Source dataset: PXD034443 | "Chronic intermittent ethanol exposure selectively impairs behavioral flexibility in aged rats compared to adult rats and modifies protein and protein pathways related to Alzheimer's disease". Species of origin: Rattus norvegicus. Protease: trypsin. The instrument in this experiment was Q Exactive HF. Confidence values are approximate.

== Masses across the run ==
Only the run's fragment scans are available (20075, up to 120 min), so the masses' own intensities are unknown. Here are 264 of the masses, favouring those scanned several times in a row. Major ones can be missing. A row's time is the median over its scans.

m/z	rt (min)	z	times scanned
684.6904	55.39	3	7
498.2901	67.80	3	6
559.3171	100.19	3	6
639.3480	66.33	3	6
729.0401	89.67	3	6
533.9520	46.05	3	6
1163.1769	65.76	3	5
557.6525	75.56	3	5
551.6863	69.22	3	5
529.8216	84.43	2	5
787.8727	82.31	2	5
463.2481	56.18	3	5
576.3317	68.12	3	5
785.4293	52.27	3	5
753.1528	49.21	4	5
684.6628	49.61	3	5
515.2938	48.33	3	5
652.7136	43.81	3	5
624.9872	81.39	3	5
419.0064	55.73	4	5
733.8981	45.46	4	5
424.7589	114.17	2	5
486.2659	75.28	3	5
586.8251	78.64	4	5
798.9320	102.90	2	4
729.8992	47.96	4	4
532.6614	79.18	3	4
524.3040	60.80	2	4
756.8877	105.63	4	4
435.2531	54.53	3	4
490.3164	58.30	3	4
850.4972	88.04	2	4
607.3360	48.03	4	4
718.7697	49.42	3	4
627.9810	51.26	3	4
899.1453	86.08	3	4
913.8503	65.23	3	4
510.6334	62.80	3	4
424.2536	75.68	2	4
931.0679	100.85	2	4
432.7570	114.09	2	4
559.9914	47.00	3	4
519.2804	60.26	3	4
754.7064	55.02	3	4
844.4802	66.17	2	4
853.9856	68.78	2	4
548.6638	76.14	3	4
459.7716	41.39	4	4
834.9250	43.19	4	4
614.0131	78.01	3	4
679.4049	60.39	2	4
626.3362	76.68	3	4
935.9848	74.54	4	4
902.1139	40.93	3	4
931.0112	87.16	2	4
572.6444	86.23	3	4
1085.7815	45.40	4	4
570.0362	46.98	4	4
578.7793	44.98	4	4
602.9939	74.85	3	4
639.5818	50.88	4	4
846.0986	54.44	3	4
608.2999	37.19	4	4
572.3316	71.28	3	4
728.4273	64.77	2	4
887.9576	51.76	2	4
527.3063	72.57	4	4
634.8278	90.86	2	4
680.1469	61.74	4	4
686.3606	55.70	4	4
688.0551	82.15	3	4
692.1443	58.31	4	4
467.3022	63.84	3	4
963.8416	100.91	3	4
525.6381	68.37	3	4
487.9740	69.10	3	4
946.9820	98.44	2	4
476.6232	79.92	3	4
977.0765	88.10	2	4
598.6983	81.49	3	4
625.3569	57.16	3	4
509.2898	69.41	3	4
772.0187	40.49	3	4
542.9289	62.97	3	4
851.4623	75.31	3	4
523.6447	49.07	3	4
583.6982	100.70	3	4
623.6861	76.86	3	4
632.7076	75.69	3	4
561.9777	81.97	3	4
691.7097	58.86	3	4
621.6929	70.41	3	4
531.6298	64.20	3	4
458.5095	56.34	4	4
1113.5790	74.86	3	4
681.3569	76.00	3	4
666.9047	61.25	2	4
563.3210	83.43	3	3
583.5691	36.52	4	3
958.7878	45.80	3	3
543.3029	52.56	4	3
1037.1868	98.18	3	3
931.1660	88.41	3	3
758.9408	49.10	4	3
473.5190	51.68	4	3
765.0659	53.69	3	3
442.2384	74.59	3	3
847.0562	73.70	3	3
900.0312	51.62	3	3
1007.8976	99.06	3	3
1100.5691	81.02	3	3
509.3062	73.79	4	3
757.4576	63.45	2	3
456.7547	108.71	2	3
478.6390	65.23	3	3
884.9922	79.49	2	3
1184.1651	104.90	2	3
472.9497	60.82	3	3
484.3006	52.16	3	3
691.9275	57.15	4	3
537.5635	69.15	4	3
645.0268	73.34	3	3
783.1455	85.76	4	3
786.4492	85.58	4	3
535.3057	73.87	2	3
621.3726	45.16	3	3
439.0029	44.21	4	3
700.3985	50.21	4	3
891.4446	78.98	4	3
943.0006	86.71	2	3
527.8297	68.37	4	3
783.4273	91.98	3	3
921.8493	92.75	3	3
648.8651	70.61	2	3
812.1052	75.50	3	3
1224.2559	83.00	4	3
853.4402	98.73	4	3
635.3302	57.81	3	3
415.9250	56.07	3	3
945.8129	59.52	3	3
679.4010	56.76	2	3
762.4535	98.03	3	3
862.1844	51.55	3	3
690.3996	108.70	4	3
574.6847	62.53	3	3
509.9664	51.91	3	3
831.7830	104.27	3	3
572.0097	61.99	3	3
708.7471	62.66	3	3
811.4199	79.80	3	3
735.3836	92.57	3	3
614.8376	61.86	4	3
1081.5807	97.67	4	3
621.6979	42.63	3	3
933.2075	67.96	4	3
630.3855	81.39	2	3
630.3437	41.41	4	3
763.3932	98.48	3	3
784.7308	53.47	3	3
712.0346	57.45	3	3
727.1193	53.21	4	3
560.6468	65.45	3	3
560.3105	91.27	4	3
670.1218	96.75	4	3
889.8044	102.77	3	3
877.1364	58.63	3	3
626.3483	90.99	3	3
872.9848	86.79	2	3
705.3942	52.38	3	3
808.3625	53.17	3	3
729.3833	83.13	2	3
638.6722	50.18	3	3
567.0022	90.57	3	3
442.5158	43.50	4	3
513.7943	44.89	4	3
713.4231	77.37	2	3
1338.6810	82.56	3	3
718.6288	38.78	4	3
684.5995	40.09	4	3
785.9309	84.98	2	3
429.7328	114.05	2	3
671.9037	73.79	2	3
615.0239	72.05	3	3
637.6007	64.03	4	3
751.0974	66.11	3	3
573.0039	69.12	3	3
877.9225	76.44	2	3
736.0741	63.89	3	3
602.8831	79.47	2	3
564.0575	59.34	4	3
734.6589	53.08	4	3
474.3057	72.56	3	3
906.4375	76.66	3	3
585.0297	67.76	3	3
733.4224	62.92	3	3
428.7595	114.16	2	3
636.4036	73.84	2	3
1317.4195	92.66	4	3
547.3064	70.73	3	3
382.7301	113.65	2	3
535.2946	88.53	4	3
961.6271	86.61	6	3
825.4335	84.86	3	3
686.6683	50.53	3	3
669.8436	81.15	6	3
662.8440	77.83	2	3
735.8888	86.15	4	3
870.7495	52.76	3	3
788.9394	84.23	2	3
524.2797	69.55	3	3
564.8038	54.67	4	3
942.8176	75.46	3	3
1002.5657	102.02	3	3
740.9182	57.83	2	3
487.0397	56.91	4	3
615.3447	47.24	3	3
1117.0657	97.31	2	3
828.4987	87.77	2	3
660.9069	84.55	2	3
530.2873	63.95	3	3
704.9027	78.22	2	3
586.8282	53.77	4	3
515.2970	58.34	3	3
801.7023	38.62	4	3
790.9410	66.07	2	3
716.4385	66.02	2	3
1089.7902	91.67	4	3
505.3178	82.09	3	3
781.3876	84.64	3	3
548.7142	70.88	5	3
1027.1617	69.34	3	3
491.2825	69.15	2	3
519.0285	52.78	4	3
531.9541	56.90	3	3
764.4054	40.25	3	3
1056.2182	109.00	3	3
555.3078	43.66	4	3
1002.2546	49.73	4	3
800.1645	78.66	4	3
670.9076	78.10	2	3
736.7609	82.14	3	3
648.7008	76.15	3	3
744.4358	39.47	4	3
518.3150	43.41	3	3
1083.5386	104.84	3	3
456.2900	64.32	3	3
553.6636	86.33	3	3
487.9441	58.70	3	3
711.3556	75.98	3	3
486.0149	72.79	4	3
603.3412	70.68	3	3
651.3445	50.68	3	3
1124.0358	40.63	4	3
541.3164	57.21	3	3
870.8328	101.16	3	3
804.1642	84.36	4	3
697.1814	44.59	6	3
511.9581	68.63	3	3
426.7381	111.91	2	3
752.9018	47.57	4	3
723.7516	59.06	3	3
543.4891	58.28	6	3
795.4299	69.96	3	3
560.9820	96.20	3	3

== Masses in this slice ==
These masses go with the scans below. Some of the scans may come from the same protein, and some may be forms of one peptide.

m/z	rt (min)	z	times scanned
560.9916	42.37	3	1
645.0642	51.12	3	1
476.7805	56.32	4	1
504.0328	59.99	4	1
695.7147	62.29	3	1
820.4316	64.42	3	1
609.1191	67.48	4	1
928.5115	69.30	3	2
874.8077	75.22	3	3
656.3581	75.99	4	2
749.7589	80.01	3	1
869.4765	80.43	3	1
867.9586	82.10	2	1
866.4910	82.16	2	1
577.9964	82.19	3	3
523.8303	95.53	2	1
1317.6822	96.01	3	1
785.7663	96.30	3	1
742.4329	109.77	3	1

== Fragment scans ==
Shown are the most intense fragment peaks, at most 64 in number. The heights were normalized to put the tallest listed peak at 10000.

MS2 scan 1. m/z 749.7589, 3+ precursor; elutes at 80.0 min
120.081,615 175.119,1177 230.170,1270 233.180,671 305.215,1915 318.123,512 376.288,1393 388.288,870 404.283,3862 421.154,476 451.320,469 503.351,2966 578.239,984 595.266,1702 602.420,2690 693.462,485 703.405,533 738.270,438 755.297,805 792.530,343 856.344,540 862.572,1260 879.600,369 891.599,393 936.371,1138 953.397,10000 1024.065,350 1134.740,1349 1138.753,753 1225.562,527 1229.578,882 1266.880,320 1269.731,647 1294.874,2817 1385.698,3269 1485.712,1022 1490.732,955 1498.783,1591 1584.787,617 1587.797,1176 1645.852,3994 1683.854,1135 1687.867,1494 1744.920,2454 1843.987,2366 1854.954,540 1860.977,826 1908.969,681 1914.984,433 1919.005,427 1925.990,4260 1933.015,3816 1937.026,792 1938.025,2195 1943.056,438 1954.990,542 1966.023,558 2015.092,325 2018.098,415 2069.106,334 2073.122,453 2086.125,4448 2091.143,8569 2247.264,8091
Match: (tmtpro)-VVVFIK(tmtpro)PTC(cam)PYC(cam)R (0.99)
From: Glutaredoxin-1 (Glrx, Q9ESH6)
Matched peaks: {"120.08": "imm. F", "175.12": "y1", "305.22": "cleaved tag", "318.12": "y2-17", "376.29": "a1", "404.28": "b1", "421.15": "int(C(cam)PY)", "503.35": "b2", "578.24": "y4-17", "595.27": "y4", "602.42": "b3", "693.46": "int(FIK(tmtpro))", "738.27": "y5-17", "755.30": "y5", "792.53": "int(VFIK(tmtpro))", "856.34": "y6", "862.57": "b5", "936.37": "y7-17", "953.40": "y7", "1266.88": "a6", "1294.87": "b6", "1385.70": "y8", "1498.78": "y9", "1645.85": "y10", "1744.92": "y11", "1843.99": "y12", "2247.26": "prec"}

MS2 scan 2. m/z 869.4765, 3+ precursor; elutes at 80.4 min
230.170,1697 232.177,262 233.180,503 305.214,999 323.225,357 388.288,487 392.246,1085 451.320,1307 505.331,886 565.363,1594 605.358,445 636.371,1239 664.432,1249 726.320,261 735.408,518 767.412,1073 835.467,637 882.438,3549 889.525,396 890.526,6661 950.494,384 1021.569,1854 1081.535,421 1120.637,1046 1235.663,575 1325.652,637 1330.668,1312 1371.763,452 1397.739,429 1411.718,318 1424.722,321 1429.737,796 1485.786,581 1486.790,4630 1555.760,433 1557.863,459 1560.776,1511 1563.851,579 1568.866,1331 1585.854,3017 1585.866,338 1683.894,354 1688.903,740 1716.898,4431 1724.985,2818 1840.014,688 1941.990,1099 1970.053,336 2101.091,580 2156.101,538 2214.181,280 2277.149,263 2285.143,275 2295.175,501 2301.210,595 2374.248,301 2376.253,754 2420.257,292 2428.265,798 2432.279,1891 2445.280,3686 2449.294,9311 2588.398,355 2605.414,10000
Match: (tmtpro)-SIMMDGK(tmtpro)DVMPEVNK(tmtpro) (0.99)
From: Glucose-6-phosphate isomerase (Gpi, Q6P6V0)
Matched peaks: {"305.21": "cleaved tag", "392.25": "b1", "451.32": "y1", "505.33": "b2", "565.36": "y2", "605.36": "int(DGK(tmtpro))", "636.37": "b3", "664.43": "y3", "767.41": "b4", "882.44": "b5", "890.53": "y5", "1021.57": "y6", "1120.64": "y7", "1235.66": "y8", "1371.76": "b7", "1486.79": "b8", "1557.86": "a9", "1585.85": "b9", "1688.90": "a10", "1716.90": "b10", "1724.99": "y10", "1840.01": "y11", "2156.10": "b14"}

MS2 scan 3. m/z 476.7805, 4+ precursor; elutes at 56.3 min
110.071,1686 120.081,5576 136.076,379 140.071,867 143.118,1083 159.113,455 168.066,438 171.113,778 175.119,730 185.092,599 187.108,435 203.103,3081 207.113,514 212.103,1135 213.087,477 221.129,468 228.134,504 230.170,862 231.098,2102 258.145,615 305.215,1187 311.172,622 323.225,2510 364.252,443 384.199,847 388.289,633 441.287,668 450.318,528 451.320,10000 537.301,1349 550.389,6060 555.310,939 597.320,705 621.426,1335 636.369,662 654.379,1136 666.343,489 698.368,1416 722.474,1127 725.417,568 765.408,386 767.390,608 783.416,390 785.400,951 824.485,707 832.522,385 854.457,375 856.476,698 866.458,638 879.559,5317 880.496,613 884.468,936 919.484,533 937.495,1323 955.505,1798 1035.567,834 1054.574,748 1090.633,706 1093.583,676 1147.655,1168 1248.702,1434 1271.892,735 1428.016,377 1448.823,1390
Match: (tmtpro)-TEYSVAVQTAVK(tmtpro) (0.99)
From: Phytanoyl-CoA hydroxylase-interacting protein (Phyhip, Q568Z9)
Matched peaks: {"136.08": "imm. Y", "258.15": "int(SVA)", "305.22": "cleaved tag", "451.32": "y1", "550.39": "y2", "621.43": "y3", "698.37": "b3", "722.47": "y4", "767.39": "b4-18", "785.40": "b4", "832.52": "y5-18", "856.48": "a5", "866.46": "b5-18", "884.47": "b5", "937.50": "b6-18", "955.51": "b6", "1054.57": "b7"}

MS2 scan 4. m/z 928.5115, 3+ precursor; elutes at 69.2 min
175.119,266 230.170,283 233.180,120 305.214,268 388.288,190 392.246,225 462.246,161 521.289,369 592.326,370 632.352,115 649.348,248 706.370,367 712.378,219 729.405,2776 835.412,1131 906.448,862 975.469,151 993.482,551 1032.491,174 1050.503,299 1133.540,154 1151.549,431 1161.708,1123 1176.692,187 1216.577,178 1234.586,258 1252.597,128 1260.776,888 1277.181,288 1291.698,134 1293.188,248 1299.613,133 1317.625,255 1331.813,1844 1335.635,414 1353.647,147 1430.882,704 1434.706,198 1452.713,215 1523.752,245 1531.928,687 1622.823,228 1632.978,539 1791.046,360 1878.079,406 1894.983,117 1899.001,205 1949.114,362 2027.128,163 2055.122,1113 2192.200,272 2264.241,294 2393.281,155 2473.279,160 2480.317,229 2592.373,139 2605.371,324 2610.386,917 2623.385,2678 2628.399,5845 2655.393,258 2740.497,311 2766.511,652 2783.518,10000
Match: (tmtpro)-SEAGGEASGTTTVAVK(tmtpro)PGLWTR (0.99)
From: Uncharacterized protein RGD1309188_predicted (Timm29, A6JNT6)
Matched peaks: {"175.12": "y1", "305.21": "cleaved tag", "392.25": "b1", "462.25": "y3", "521.29": "b2", "592.33": "b3", "632.35": "y5", "649.35": "b4", "706.37": "b5", "712.38": "y6-17", "729.41": "y6", "835.41": "b6", "906.45": "b7", "975.47": "b8-18", "993.48": "b8", "1032.49": "b9-18", "1050.50": "b9", "1133.54": "b10-18", "1151.55": "b10", "1161.71": "y7", "1234.59": "b11-18", "1252.60": "b11", "1260.78": "y8", "1331.81": "y9", "1335.64": "b12-18", "1353.65": "b12", "1430.88": "y10", "1434.71": "b13-18", "1452.71": "b13", "1523.75": "b14", "1531.93": "y11", "1622.82": "b15", "1632.98": "y12", "1791.05": "y14", "1878.08": "y15", "1949.11": "y16", "2027.13": "a16", "2055.12": "b16", "2192.20": "y19", "2592.37": "b21-17", "2783.52": "prec"}

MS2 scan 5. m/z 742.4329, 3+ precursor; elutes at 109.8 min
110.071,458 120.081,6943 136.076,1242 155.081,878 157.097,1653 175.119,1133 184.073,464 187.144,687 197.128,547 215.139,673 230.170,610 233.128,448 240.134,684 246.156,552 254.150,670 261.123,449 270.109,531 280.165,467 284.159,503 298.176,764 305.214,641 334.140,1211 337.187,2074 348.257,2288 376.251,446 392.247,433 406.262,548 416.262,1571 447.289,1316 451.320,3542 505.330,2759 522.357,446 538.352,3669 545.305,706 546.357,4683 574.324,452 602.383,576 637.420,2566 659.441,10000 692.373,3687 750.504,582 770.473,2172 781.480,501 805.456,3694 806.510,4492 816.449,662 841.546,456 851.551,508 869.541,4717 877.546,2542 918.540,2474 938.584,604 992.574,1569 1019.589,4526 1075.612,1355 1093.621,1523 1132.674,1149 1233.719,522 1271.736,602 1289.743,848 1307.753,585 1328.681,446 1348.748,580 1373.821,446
Match: (tmtpro)-AAVIFADTLTLLFEGIAR (0.99)
From: Conserved oligomeric Golgi complex subunit 4 (Cog4, A6IZ72)
Matched peaks: {"120.08": "imm. F", "175.12": "y1", "187.14": "int(TL-28)", "197.13": "int(TL-18)", "215.14": "int(TL)", "246.16": "y2", "305.21": "cleaved tag", "334.14": "int(FAD)", "348.26": "a1", "376.25": "b1", "416.26": "y4", "447.29": "b2", "545.31": "y5", "546.36": "b3", "659.44": "b4", "692.37": "y6", "805.46": "y7", "806.51": "b5", "877.55": "b6", "918.54": "y8", "992.57": "b7", "1019.59": "y9", "1075.61": "b8-18", "1093.62": "b8", "1132.67": "y10", "1233.72": "y11", "1289.74": "b10-18", "1307.75": "b10", "1348.75": "y12"}

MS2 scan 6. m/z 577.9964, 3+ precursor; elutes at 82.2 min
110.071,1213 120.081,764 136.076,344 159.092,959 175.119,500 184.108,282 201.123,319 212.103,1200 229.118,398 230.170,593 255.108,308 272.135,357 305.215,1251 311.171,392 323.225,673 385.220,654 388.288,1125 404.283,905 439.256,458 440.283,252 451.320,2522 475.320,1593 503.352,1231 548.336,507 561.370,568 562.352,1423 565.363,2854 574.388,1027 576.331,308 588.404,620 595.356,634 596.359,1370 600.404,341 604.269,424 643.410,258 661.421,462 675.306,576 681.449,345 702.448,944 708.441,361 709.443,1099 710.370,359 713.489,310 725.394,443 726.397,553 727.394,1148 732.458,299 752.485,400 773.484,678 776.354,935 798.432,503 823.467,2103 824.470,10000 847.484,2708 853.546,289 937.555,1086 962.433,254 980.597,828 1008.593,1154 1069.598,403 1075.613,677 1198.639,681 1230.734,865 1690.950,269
Match: DRLPLLDIAC(cam)NK(tmtpro) (0.99)
From: Phytanoyl-CoA hydroxylase-interacting protein (Phyhip, Q568Z9)
Matched peaks: {"184.11": "b3-18^2", "255.11": "b2-17", "272.14": "b2", "305.22": "cleaved tag", "385.22": "b3", "451.32": "y1", "548.34": "y2-17", "565.36": "y2", "595.36": "b5", "708.44": "b6", "725.39": "y3", "823.47": "b7"}

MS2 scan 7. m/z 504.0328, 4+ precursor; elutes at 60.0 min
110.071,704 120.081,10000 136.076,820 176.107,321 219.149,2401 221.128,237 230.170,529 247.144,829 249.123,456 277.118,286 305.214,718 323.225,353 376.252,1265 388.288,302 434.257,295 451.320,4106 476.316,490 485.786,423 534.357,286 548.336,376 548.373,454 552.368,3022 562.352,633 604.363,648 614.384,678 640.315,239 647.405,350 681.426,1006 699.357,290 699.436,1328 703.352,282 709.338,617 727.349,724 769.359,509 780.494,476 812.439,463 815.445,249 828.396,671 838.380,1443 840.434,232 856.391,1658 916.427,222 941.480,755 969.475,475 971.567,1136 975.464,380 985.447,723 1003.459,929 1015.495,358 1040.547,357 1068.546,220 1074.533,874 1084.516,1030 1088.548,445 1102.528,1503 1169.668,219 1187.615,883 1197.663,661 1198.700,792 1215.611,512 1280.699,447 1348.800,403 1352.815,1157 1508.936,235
Match: VFEGNRPTNSIVFTK(tmtpro) (0.99)
From: Glucose-6-phosphate isomerase (Gpi, Q6P6V0)
Matched peaks: {"120.08": "imm. F", "219.15": "a2", "221.13": "int(FT-28)", "247.14": "b2", "249.12": "int(FT)", "277.12": "int(FE)", "305.21": "cleaved tag", "451.32": "y1", "534.36": "y2-18", "552.37": "y2", "681.43": "y3-18", "699.44": "y3", "703.35": "b6", "780.49": "y4-18", "1015.50": "b9", "1074.53": "a10", "1084.52": "b10-18", "1102.53": "b10", "1187.62": "a11", "1215.61": "b11"}

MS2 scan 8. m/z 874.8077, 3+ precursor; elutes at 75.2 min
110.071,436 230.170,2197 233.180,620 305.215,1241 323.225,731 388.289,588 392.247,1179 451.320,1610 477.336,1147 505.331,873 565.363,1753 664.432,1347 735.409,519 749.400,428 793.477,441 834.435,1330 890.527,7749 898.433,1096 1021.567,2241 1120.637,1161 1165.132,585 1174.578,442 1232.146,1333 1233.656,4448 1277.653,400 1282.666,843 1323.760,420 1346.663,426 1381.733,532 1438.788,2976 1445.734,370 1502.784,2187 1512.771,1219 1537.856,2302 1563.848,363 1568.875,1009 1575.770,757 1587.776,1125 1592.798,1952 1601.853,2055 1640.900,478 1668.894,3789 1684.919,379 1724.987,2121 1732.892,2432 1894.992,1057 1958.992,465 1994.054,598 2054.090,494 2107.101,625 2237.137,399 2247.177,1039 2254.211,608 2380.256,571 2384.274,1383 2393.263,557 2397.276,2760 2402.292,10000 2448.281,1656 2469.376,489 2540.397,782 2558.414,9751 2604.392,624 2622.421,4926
Compared with scan 2, the neutral mass is about 15.99 Da heavier. Recurring here: that scan's b2, y1, y2, y3, y5, y6, y7 and y10. Shifted by that mass: that scan's b5 to 898.43, b8 to 1502.78, b9 to 1601.85, b10 to 1732.89.
Match: (tmtpro)-SIM(ox)MDGK(tmtpro)DVMPEVNK(tmtpro) (0.55) or (tmtpro)-SIMM(ox)DGK(tmtpro)DVMPEVNK(tmtpro) (0.40)
From: Glucose-6-phosphate isomerase (Gpi, Q6P6V0)
Matched peaks for the first candidate: {"305.22": "cleaved tag", "392.25": "b1", "451.32": "y1", "477.34": "a2", "505.33": "b2", "565.36": "y2", "664.43": "y3", "793.48": "y4", "834.44": "b5-64", "890.53": "y5", "898.43": "b5", "1021.57": "y6", "1120.64": "y7", "1323.76": "b7-64", "1438.79": "b8-64", "1502.78": "b8", "1537.86": "b9-64", "1601.85": "b9", "1668.89": "b10-64", "1724.99": "y10", "1732.89": "b10", "1894.99": "b12-64", "1958.99": "b12", "1994.05": "b13-64", "2054.09": "y13-64", "2622.42": "prec"}

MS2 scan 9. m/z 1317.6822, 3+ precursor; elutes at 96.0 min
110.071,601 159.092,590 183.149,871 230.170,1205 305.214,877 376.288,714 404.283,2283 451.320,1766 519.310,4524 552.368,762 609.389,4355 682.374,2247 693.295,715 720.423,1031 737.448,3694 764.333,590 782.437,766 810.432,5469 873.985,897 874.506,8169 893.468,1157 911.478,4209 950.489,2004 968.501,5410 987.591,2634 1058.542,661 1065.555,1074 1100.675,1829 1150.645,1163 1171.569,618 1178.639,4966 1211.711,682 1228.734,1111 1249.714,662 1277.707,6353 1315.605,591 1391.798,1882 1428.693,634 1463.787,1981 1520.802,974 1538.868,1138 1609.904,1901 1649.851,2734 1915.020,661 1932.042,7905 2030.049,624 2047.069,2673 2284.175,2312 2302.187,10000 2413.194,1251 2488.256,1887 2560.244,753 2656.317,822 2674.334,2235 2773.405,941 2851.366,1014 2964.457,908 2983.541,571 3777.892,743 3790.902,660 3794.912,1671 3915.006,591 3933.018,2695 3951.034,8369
Match: (tmtpro)-VDYQTGPIVWGEPGTN(deam)GQHAFYQLIHQGTK(tmtpro) (0.98)
From: Glucose-6-phosphate isomerase (Gpi, Q6P6V0)
Matched peaks: {"110.07": "imm. H", "159.09": "imm. W", "305.21": "cleaved tag", "376.29": "a1", "404.28": "b1", "451.32": "y1", "519.31": "b2", "552.37": "y2", "609.39": "y3", "682.37": "b3", "720.42": "y4-17", "737.45": "y4", "782.44": "a4", "810.43": "b4", "873.99": "y12^2", "874.51": "y5", "893.47": "b5-18", "911.48": "b5", "950.49": "b6-18", "968.50": "b6", "987.59": "y6", "1065.56": "b7", "1100.68": "y7", "1150.65": "a8", "1171.57": "b19^2", "1178.64": "b8", "1211.71": "y8-17", "1228.73": "y8", "1249.71": "a9", "1277.71": "b9", "1391.80": "y9", "1463.79": "b10", "1520.80": "b11", "1538.87": "y10", "1609.90": "y11", "1649.85": "b12", "1915.02": "y14-17", "1932.04": "y14", "2030.05": "y15-17", "2047.07": "y15", "2284.18": "y18-18", "2302.19": "y18", "2413.19": "b20", "2488.26": "y20", "2560.24": "b21", "2656.32": "y21-18", "2674.33": "y21", "2773.41": "y22", "2851.37": "b23", "2964.46": "b24", "2983.54": "y24", "3951.03": "prec"}

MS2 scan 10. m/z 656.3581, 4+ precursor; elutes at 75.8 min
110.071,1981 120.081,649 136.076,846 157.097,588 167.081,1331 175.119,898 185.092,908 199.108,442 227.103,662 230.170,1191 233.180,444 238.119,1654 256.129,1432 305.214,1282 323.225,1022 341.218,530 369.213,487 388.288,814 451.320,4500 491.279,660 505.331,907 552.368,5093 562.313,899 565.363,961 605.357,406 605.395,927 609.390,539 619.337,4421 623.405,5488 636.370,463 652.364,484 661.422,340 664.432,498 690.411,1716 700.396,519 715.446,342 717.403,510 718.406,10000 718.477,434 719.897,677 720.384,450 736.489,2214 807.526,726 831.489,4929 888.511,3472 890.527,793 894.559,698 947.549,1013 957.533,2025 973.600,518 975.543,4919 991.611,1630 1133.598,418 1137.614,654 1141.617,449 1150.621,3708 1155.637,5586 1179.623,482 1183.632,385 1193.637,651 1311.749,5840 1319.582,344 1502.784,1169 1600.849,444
Match: (tmtpro)-SIMM(ox)DGK(tmtpro)DVMPEVNK(tmtpro) (0.45) or (tmtpro)-SIM(ox)MDGK(tmtpro)DVMPEVNK(tmtpro) (0.40) or something unlisted (0.15)
From: Glucose-6-phosphate isomerase (Gpi, Q6P6V0)
Matched peaks for the first candidate: {"305.21": "cleaved tag", "451.32": "y1", "505.33": "b2", "565.36": "y2", "636.37": "b3", "664.43": "y3", "890.53": "y5", "1502.78": "b8"}

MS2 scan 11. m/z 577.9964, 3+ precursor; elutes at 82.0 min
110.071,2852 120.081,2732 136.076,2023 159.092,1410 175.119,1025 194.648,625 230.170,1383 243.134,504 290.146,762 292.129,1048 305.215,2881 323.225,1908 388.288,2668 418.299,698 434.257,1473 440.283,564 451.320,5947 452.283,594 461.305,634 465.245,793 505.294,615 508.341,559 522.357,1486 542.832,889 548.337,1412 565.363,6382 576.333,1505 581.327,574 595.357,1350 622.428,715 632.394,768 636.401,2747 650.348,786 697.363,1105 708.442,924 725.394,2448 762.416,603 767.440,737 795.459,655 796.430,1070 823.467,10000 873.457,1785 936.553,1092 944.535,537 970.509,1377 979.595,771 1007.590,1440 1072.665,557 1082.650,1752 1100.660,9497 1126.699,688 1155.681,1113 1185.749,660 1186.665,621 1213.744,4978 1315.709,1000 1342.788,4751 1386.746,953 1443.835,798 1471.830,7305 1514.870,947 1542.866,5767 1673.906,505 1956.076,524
Same precursor as scan 6 and at about the same time. The peaks in common include that scan's b5, b6, b7, y1, y2 and y3.
Match: DRLPLLDIAC(cam)NK(tmtpro) (0.99)
From: Phytanoyl-CoA hydroxylase-interacting protein (Phyhip, Q568Z9)
Matched peaks: {"305.22": "cleaved tag", "451.32": "y1", "465.25": "b4-17", "548.34": "y2-17", "565.36": "y2", "595.36": "b5", "708.44": "b6", "725.39": "y3", "796.43": "y4", "823.47": "b7", "936.55": "b8", "979.60": "a9", "1007.59": "b9"}

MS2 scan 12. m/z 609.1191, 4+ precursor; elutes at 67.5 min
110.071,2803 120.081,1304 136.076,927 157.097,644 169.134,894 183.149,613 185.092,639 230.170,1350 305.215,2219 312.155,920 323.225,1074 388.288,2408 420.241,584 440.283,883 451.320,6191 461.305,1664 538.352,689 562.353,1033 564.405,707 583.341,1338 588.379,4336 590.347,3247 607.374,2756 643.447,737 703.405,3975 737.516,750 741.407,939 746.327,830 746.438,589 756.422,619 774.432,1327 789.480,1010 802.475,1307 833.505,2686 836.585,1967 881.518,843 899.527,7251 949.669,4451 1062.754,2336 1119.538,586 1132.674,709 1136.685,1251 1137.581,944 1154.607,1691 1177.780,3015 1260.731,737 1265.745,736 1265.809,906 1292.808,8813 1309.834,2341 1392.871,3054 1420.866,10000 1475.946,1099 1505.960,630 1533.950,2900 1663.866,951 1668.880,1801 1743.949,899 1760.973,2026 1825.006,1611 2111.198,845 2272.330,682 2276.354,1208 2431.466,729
Match: (tmtpro)-GVEPSPSPIK(tmtpro)PGDIK(tmtpro) (0.99)
From: Ubiquitin recognition factor in ER-associated degradation protein 1 (Ufd1, Q9ES53)
Matched peaks: {"305.22": "cleaved tag", "451.32": "y1", "461.31": "b2", "562.35": "a3", "564.41": "y2", "590.35": "b3", "746.44": "a5", "756.42": "b5-18", "774.43": "b5", "833.51": "y5", "1265.81": "y6", "1475.95": "y8"}
Probable co-eluting peptide: (tmtpro)-K(tmtpro)VIIDDQLPVDHK(tmtpro)/4 at m/z 608.87, with y2 588.38, y3 703.41, y4 802.48, b2 836.59, y5 899.53, b3 949.67, b4 1062.75, b5 1177.78, b6 1292.81, b7 1420.87, b8 1533.95

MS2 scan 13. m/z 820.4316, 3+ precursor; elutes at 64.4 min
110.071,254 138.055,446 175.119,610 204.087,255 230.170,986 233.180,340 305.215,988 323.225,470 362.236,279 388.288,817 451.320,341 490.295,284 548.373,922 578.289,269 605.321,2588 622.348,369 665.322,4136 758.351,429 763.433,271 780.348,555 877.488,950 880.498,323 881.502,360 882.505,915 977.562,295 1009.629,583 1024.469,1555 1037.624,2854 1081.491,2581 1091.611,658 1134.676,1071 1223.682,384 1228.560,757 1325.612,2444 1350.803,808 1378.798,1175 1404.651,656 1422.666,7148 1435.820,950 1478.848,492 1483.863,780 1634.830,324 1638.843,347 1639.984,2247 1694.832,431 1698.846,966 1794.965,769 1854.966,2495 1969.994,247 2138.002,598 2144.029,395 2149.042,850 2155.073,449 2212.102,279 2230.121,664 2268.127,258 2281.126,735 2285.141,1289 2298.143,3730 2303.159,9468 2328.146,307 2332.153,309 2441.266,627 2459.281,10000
Match: (tmtpro)-GQDK(tmtpro)PPFGPFDSGASTSR (0.99)
From: Nucleoporin NUP42 (Nup42, A6K571)
Matched peaks: {"175.12": "y1", "305.22": "cleaved tag", "362.24": "b1", "490.30": "b2", "578.29": "y6", "605.32": "b3", "665.32": "y7", "780.35": "y8", "1009.63": "a4", "1024.47": "y10", "1037.62": "b4", "1081.49": "y11", "1134.68": "b5", "1228.56": "y12", "1325.61": "y13", "1350.80": "a7", "1378.80": "b7", "1404.65": "y14-18", "1422.67": "y14", "1435.82": "b8", "1794.97": "b11", "1854.97": "y15", "1969.99": "y16", "2268.13": "b17-17", "2459.28": "prec"}

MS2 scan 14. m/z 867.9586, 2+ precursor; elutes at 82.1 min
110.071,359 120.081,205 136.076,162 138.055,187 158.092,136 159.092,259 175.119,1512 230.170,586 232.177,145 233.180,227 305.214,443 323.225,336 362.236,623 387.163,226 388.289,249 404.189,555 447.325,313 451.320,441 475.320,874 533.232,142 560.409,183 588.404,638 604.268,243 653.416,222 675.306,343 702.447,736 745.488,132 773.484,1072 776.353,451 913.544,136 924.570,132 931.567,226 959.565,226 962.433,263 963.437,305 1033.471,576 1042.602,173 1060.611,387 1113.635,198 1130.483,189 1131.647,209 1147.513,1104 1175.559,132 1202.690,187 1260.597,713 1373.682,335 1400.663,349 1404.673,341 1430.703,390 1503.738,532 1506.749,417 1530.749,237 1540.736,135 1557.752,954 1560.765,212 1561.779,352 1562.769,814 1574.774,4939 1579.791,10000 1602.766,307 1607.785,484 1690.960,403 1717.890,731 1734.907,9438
Match: (tmtpro)-GLINAWTAAENDR (0.99)
From: EGF-like repeat and discoidin I-like domain-containing protein 3 (Edil3, A6I4M7)
Matched peaks: {"158.09": "y1-17", "159.09": "imm. W", "175.12": "y1", "305.21": "cleaved tag", "362.24": "b1", "387.16": "y3-17", "404.19": "y3", "447.33": "a2", "475.32": "b2", "533.23": "y4", "560.41": "a3", "588.40": "b3", "604.27": "y5", "675.31": "y6", "702.45": "b4", "745.49": "a5", "773.48": "b5", "776.35": "y7", "931.57": "a6", "959.57": "b6", "962.43": "y8", "963.44": "y8 13C", "1033.47": "y9", "1042.60": "b7-18", "1060.61": "b7", "1113.64": "b8-18", "1130.48": "y10-17", "1131.65": "b8", "1147.51": "y10", "1202.69": "b9", "1260.60": "y11", "1373.68": "y12", "1734.91": "prec"}

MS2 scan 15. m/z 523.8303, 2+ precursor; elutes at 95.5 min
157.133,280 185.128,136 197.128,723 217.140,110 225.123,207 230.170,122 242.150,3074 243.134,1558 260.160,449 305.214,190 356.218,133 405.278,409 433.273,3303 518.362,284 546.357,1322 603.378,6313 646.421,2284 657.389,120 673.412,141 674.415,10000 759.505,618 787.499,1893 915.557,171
Match: (tmtpro)-QIGALQL (0.90)
From: Glutaredoxin-1 (Glrx, Q9ESH6)
Matched peaks: {"157.13": "int(AL-28)", "185.13": "int(AL)", "242.15": "y2-18", "243.13": "y2-17", "260.16": "y2", "305.21": "cleaved tag", "356.22": "y3-17", "405.28": "a1", "433.27": "b1", "518.36": "a2", "546.36": "b2", "603.38": "b3", "646.42": "a4", "657.39": "b4-17", "674.42": "b4", "759.51": "a5", "787.50": "b5", "915.56": "b6"}

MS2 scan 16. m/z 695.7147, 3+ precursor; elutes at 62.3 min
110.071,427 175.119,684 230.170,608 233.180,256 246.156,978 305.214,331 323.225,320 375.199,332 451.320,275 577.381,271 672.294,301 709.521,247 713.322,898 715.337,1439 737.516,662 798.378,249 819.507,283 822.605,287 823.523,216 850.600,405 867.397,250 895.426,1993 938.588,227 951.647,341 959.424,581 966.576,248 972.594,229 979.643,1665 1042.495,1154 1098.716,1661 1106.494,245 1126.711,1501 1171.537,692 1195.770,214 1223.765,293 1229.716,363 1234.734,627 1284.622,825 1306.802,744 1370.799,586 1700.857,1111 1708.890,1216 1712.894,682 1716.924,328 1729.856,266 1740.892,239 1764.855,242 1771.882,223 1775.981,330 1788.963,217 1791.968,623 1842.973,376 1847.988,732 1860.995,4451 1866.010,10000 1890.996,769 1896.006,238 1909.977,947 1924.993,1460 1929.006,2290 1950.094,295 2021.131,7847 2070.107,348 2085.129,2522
Match: (tmtpro)-K(tmtpro)IEFPM(ox)PNEEAR (0.99)
From: 26S proteasome regulatory subunit 6A (Psmc3, Q63569)
Matched peaks: {"175.12": "y1", "246.16": "y2", "305.21": "cleaved tag", "375.20": "y3", "709.52": "a1", "715.34": "y6", "737.52": "b1", "798.38": "y7-64", "822.61": "a2", "850.60": "b2", "895.43": "y8-64", "951.65": "a3", "959.42": "y8", "979.64": "b3", "1042.50": "y9-64", "1098.72": "a4", "1106.49": "y9", "1126.71": "b4", "1171.54": "y10-64", "1195.77": "a5", "1223.77": "b5", "1284.62": "y11-64", "1306.80": "b6-64", "1370.80": "b6", "1775.98": "b10-64", "2085.13": "prec"}

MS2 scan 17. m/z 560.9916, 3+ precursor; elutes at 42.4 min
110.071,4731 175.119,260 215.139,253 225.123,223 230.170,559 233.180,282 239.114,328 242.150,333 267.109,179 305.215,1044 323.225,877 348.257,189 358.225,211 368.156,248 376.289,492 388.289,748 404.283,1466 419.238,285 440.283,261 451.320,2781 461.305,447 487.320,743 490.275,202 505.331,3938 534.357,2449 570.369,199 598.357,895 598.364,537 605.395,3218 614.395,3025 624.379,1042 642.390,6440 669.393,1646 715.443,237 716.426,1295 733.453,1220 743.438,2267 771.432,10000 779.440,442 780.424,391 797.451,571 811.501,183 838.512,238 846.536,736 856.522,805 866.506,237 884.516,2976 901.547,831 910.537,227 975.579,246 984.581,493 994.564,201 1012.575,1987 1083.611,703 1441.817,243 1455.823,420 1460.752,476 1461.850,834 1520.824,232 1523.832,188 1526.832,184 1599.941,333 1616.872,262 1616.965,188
Match: (tmtpro)-VTHELQAM(ox)K(tmtpro) (0.99)
From: 26S proteasome regulatory subunit 6A (Psmc3, Q63569)
Matched peaks: {"110.07": "imm. H", "239.11": "int(TH)", "242.15": "int(LQ)", "267.11": "int(HE)", "305.22": "cleaved tag", "368.16": "int(THE)", "376.29": "a1", "404.28": "b1", "451.32": "y1", "487.32": "b2-18", "505.33": "b2", "534.36": "y2-64", "598.36": "y2", "605.40": "y3-64", "614.40": "a3", "624.38": "b3-18", "642.39": "b3", "669.39": "y3", "733.45": "y4-64", "743.44": "a4", "771.43": "b4", "779.44": "y4-18", "780.42": "y4-17", "797.45": "y4", "846.54": "y5-64", "856.52": "a5", "866.51": "b5-18", "884.52": "b5", "910.54": "y5", "975.58": "y6-64", "984.58": "a6", "994.56": "b6-18", "1012.58": "b6", "1083.61": "b7"}

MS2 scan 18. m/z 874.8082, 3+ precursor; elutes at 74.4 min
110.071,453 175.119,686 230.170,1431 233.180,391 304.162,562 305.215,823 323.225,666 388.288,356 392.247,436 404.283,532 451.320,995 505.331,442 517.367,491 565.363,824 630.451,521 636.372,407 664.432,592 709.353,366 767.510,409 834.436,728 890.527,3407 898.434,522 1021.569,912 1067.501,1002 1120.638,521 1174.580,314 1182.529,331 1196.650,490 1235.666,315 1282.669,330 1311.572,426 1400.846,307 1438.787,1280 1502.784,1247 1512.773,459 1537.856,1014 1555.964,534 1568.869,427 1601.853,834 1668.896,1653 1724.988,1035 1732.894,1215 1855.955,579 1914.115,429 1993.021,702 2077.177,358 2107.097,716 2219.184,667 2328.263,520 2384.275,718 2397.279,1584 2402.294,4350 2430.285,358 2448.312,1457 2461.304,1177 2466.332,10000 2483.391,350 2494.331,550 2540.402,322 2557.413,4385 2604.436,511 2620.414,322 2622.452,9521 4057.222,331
Against scan 2, this peptide measures about 16.00 Da heavier. Recurring here: scan 2's y1, y2, y3, y5, y6, y7, y8 and y10. Moved by the same mass: that scan's b5 to 898.43, b8 to 1502.78, b9 to 1601.85, b10 to 1732.89.
Match: (tmtpro)-SIMM(ox)DGK(tmtpro)DVMPEVNK(tmtpro) (0.98)
From: Glucose-6-phosphate isomerase (Gpi, Q6P6V0)
Matched peaks: {"305.22": "cleaved tag", "392.25": "b1", "451.32": "y1", "505.33": "b2", "565.36": "y2", "636.37": "b3", "664.43": "y3", "834.44": "b5-64", "890.53": "y5", "898.43": "b5", "1021.57": "y6", "1120.64": "y7", "1235.67": "y8", "1438.79": "b8-64", "1502.78": "b8", "1537.86": "b9-64", "1601.85": "b9", "1668.90": "b10-64", "1724.99": "y10", "1732.89": "b10"}

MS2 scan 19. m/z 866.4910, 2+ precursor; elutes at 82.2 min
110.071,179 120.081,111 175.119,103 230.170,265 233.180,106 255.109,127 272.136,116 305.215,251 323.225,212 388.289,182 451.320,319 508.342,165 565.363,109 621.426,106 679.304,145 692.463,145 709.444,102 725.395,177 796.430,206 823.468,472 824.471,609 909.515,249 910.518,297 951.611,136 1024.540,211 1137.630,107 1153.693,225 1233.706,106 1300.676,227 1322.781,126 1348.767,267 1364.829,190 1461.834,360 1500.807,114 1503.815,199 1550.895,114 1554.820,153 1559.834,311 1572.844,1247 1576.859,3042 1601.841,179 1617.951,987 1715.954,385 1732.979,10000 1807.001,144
The same neutral mass as scan 6, in a different charge state and at about the same time. The peaks in common include that scan's b2, b7, y1, y2 and y3.
Match: DRLPLLDIAC(cam)NK(tmtpro) (0.90)
From: Phytanoyl-CoA hydroxylase-interacting protein (Phyhip, Q568Z9)
Matched peaks: {"255.11": "b2-17", "272.14": "b2", "305.22": "cleaved tag", "451.32": "y1", "565.36": "y2", "725.40": "y3", "796.43": "y4", "823.47": "b7", "909.52": "y5", "1024.54": "y6", "1137.63": "y7"}

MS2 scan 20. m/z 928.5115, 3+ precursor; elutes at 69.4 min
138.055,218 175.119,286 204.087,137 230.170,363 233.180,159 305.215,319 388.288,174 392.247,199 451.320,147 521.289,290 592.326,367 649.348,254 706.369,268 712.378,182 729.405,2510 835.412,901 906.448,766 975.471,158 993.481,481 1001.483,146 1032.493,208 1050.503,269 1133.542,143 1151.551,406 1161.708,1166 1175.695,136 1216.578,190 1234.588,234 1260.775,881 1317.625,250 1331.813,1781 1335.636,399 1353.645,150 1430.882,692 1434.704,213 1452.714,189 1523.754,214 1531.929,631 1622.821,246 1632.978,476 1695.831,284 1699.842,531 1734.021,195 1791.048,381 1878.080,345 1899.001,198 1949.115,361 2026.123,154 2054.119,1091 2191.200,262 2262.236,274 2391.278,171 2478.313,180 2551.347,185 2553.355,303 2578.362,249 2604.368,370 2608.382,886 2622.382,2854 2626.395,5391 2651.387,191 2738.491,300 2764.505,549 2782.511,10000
The same precursor as scan 4 and at about the same time. The peaks in common include scan 4's y8, y9, y10, y11, y12, y14, y15 and y16.
Match: (tmtpro)-SEAGGEASGTTTVAVK(tmtpro)PGLWTR (0.99)
From: Uncharacterized protein RGD1309188_predicted (Timm29, A6JNT6)
Matched peaks: {"175.12": "y1", "305.22": "cleaved tag", "392.25": "b1", "521.29": "b2", "592.33": "b3", "649.35": "b4", "706.37": "b5", "712.38": "y6-17", "729.41": "y6", "835.41": "b6", "906.45": "b7", "975.47": "b8-18", "993.48": "b8", "1032.49": "b9-18", "1050.50": "b9", "1133.54": "b10-18", "1151.55": "b10", "1161.71": "y7", "1234.59": "b11-18", "1260.78": "y8", "1331.81": "y9", "1335.64": "b12-18", "1353.65": "b12", "1430.88": "y10", "1434.70": "b13-18", "1452.71": "b13", "1523.75": "b14", "1531.93": "y11", "1622.82": "b15", "1632.98": "y12", "1734.02": "y13", "1791.05": "y14", "1878.08": "y15", "1949.12": "y16", "2191.20": "b18-18"}

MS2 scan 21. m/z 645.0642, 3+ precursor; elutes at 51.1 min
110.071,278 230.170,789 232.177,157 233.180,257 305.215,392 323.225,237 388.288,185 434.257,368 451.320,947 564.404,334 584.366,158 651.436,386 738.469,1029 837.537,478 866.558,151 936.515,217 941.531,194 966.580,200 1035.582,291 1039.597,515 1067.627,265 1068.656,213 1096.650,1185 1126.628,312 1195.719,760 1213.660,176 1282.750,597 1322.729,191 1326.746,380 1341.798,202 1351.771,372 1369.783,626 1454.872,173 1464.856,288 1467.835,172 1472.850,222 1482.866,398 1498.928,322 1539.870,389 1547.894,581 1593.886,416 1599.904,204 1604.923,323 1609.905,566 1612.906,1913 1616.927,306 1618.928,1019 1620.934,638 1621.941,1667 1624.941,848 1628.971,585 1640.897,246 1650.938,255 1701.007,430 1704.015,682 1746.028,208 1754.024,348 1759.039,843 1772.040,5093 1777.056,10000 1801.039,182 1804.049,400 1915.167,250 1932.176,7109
Match: (tmtpro)-EK(tmtpro)TEVSSLK(tmtpro) (0.99)
From: Golgin A3 (Golga3, D3ZLD5)
Matched peaks: {"305.22": "cleaved tag", "434.26": "b1", "451.32": "y1", "564.40": "y2", "651.44": "y3", "738.47": "y4", "837.54": "y5", "866.56": "b2", "966.58": "y6", "1067.63": "y7", "1068.66": "a4", "1096.65": "b4", "1195.72": "b5", "1282.75": "b6", "1351.77": "b7-18", "1369.78": "b7", "1454.87": "a8", "1464.86": "b8-18", "1482.87": "b8"}

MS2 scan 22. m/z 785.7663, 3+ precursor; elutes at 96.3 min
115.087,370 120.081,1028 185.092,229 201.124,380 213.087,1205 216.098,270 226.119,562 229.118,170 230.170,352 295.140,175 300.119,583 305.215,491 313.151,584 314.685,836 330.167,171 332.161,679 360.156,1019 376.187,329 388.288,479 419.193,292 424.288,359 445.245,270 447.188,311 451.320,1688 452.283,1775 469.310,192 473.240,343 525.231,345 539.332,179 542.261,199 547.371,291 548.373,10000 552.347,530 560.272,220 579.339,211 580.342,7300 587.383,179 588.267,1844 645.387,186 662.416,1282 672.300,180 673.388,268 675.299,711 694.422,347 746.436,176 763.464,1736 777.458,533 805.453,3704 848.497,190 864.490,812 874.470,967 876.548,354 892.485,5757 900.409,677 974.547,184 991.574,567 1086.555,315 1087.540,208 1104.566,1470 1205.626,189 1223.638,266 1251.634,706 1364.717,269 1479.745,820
Match: (tmtpro)-FQPQSPDFLDITNPK(tmtpro) (0.99)
From: Ubiquitin recognition factor in ER-associated degradation protein 1 (Ufd1, Q9ES53)
Matched peaks: {"120.08": "imm. F", "185.09": "int(SP)", "201.12": "int(LD-28)", "213.09": "int(PD)", "216.10": "int(QS)", "226.12": "int(QP)", "229.12": "int(LD)", "295.14": "int(PQS-18)", "300.12": "int(SPD)", "305.22": "cleaved tag", "313.15": "int(PQS)", "330.17": "int(DIT)", "360.16": "int(PDF)", "376.19": "int(DFL)", "424.29": "a1", "447.19": "int(SPDF)", "451.32": "y1", "452.28": "b1", "473.24": "int(PDFL)", "525.23": "int(PQSPD)", "548.37": "y2", "552.35": "a2", "580.34": "b2", "588.27": "int(PDFLD)", "645.39": "y3-17", "662.42": "y3", "672.30": "int(PQSPDF)", "746.44": "y4-17", "763.46": "y4", "777.46": "a4", "805.45": "b4", "864.49": "a5", "874.47": "b5-18", "876.55": "y5", "892.49": "b5", "974.55": "y6-17", "991.57": "y6", "1086.56": "b7-18", "1087.54": "b7-17", "1104.57": "b7", "1223.64": "a8", "1251.63": "b8", "1364.72": "b9", "1479.75": "b10"}

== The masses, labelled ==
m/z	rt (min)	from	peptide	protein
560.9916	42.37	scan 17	(tmtpro)-VTHELQAM(ox)K(tmtpro)	Psmc3
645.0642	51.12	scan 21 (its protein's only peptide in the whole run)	(tmtpro)-EK(tmtpro)TEVSSLK(tmtpro)	Golga3 (rests on one peptide)
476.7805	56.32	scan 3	(tmtpro)-TEYSVAVQTAVK(tmtpro)	Phyhip
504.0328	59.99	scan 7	VFEGNRPTNSIVFTK(tmtpro)	Gpi
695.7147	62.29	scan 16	(tmtpro)-K(tmtpro)IEFPM(ox)PNEEAR	Psmc3
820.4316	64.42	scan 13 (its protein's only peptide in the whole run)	(tmtpro)-GQDK(tmtpro)PPFGPFDSGASTSR	Nup42 (rests on one peptide)
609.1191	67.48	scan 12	(tmtpro)-GVEPSPSPIK(tmtpro)PGDIK(tmtpro)	Ufd1
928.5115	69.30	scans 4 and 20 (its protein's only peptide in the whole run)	(tmtpro)-SEAGGEASGTTTVAVK(tmtpro)PGLWTR	Timm29 (rests on one peptide)
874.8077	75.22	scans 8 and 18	(tmtpro)-SIMM(ox)DGK(tmtpro)DVMPEVNK(tmtpro)	Gpi
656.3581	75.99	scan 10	(tmtpro)-SIMM(ox)DGK(tmtpro)DVMPEVNK(tmtpro) (site uncertain)	Gpi
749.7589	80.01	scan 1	(tmtpro)-VVVFIK(tmtpro)PTC(cam)PYC(cam)R	Glrx
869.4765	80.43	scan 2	(tmtpro)-SIMMDGK(tmtpro)DVMPEVNK(tmtpro)	Gpi
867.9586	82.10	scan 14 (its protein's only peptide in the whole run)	(tmtpro)-GLINAWTAAENDR	Edil3 (rests on one peptide)
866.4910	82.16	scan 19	DRLPLLDIAC(cam)NK(tmtpro)	Phyhip
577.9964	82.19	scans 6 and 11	DRLPLLDIAC(cam)NK(tmtpro)	Phyhip
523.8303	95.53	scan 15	(tmtpro)-QIGALQL	Glrx
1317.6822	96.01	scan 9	(tmtpro)-VDYQTGPIVWGEPGTN(deam)GQHAFYQLIHQGTK(tmtpro)	Gpi
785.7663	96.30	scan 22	(tmtpro)-FQPQSPDFLDITNPK(tmtpro)	Ufd1
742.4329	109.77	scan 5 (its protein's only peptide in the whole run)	(tmtpro)-AAVIFADTLTLLFEGIAR	Cog4 (rests on one peptide)

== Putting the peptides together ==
- Scans 1 and 15: 2 peptides of Glutaredoxin-1 (Glrx, Q9ESH6). These scans cover residues 15-27 and 101-107 of its 107 residues.
- Scans 2, 7, 8, 9, 10 and 18: 3 peptides of Glucose-6-phosphate isomerase (Gpi, Q6P6V0). These scans cover residues 110-124, 371-400 and 467-481 of its 558 residues.
- Scans 3, 6, 11 and 19: 2 peptides of Phytanoyl-CoA hydroxylase-interacting protein (Phyhip, Q568Z9). These scans cover residues 82-93 and 252-263 of its 330 residues.
- Scans 12 and 22: 2 peptides of Ubiquitin recognition factor in ER-associated degradation protein 1 (Ufd1, Q9ES53). These scans cover residues 125-139 and 241-255 of its 307 residues.
- Scans 16 and 17: 2 peptides of 26S proteasome regulatory subunit 6A (Psmc3, Q63569). These scans cover residues 62-70 and 351-362 of its 439 residues.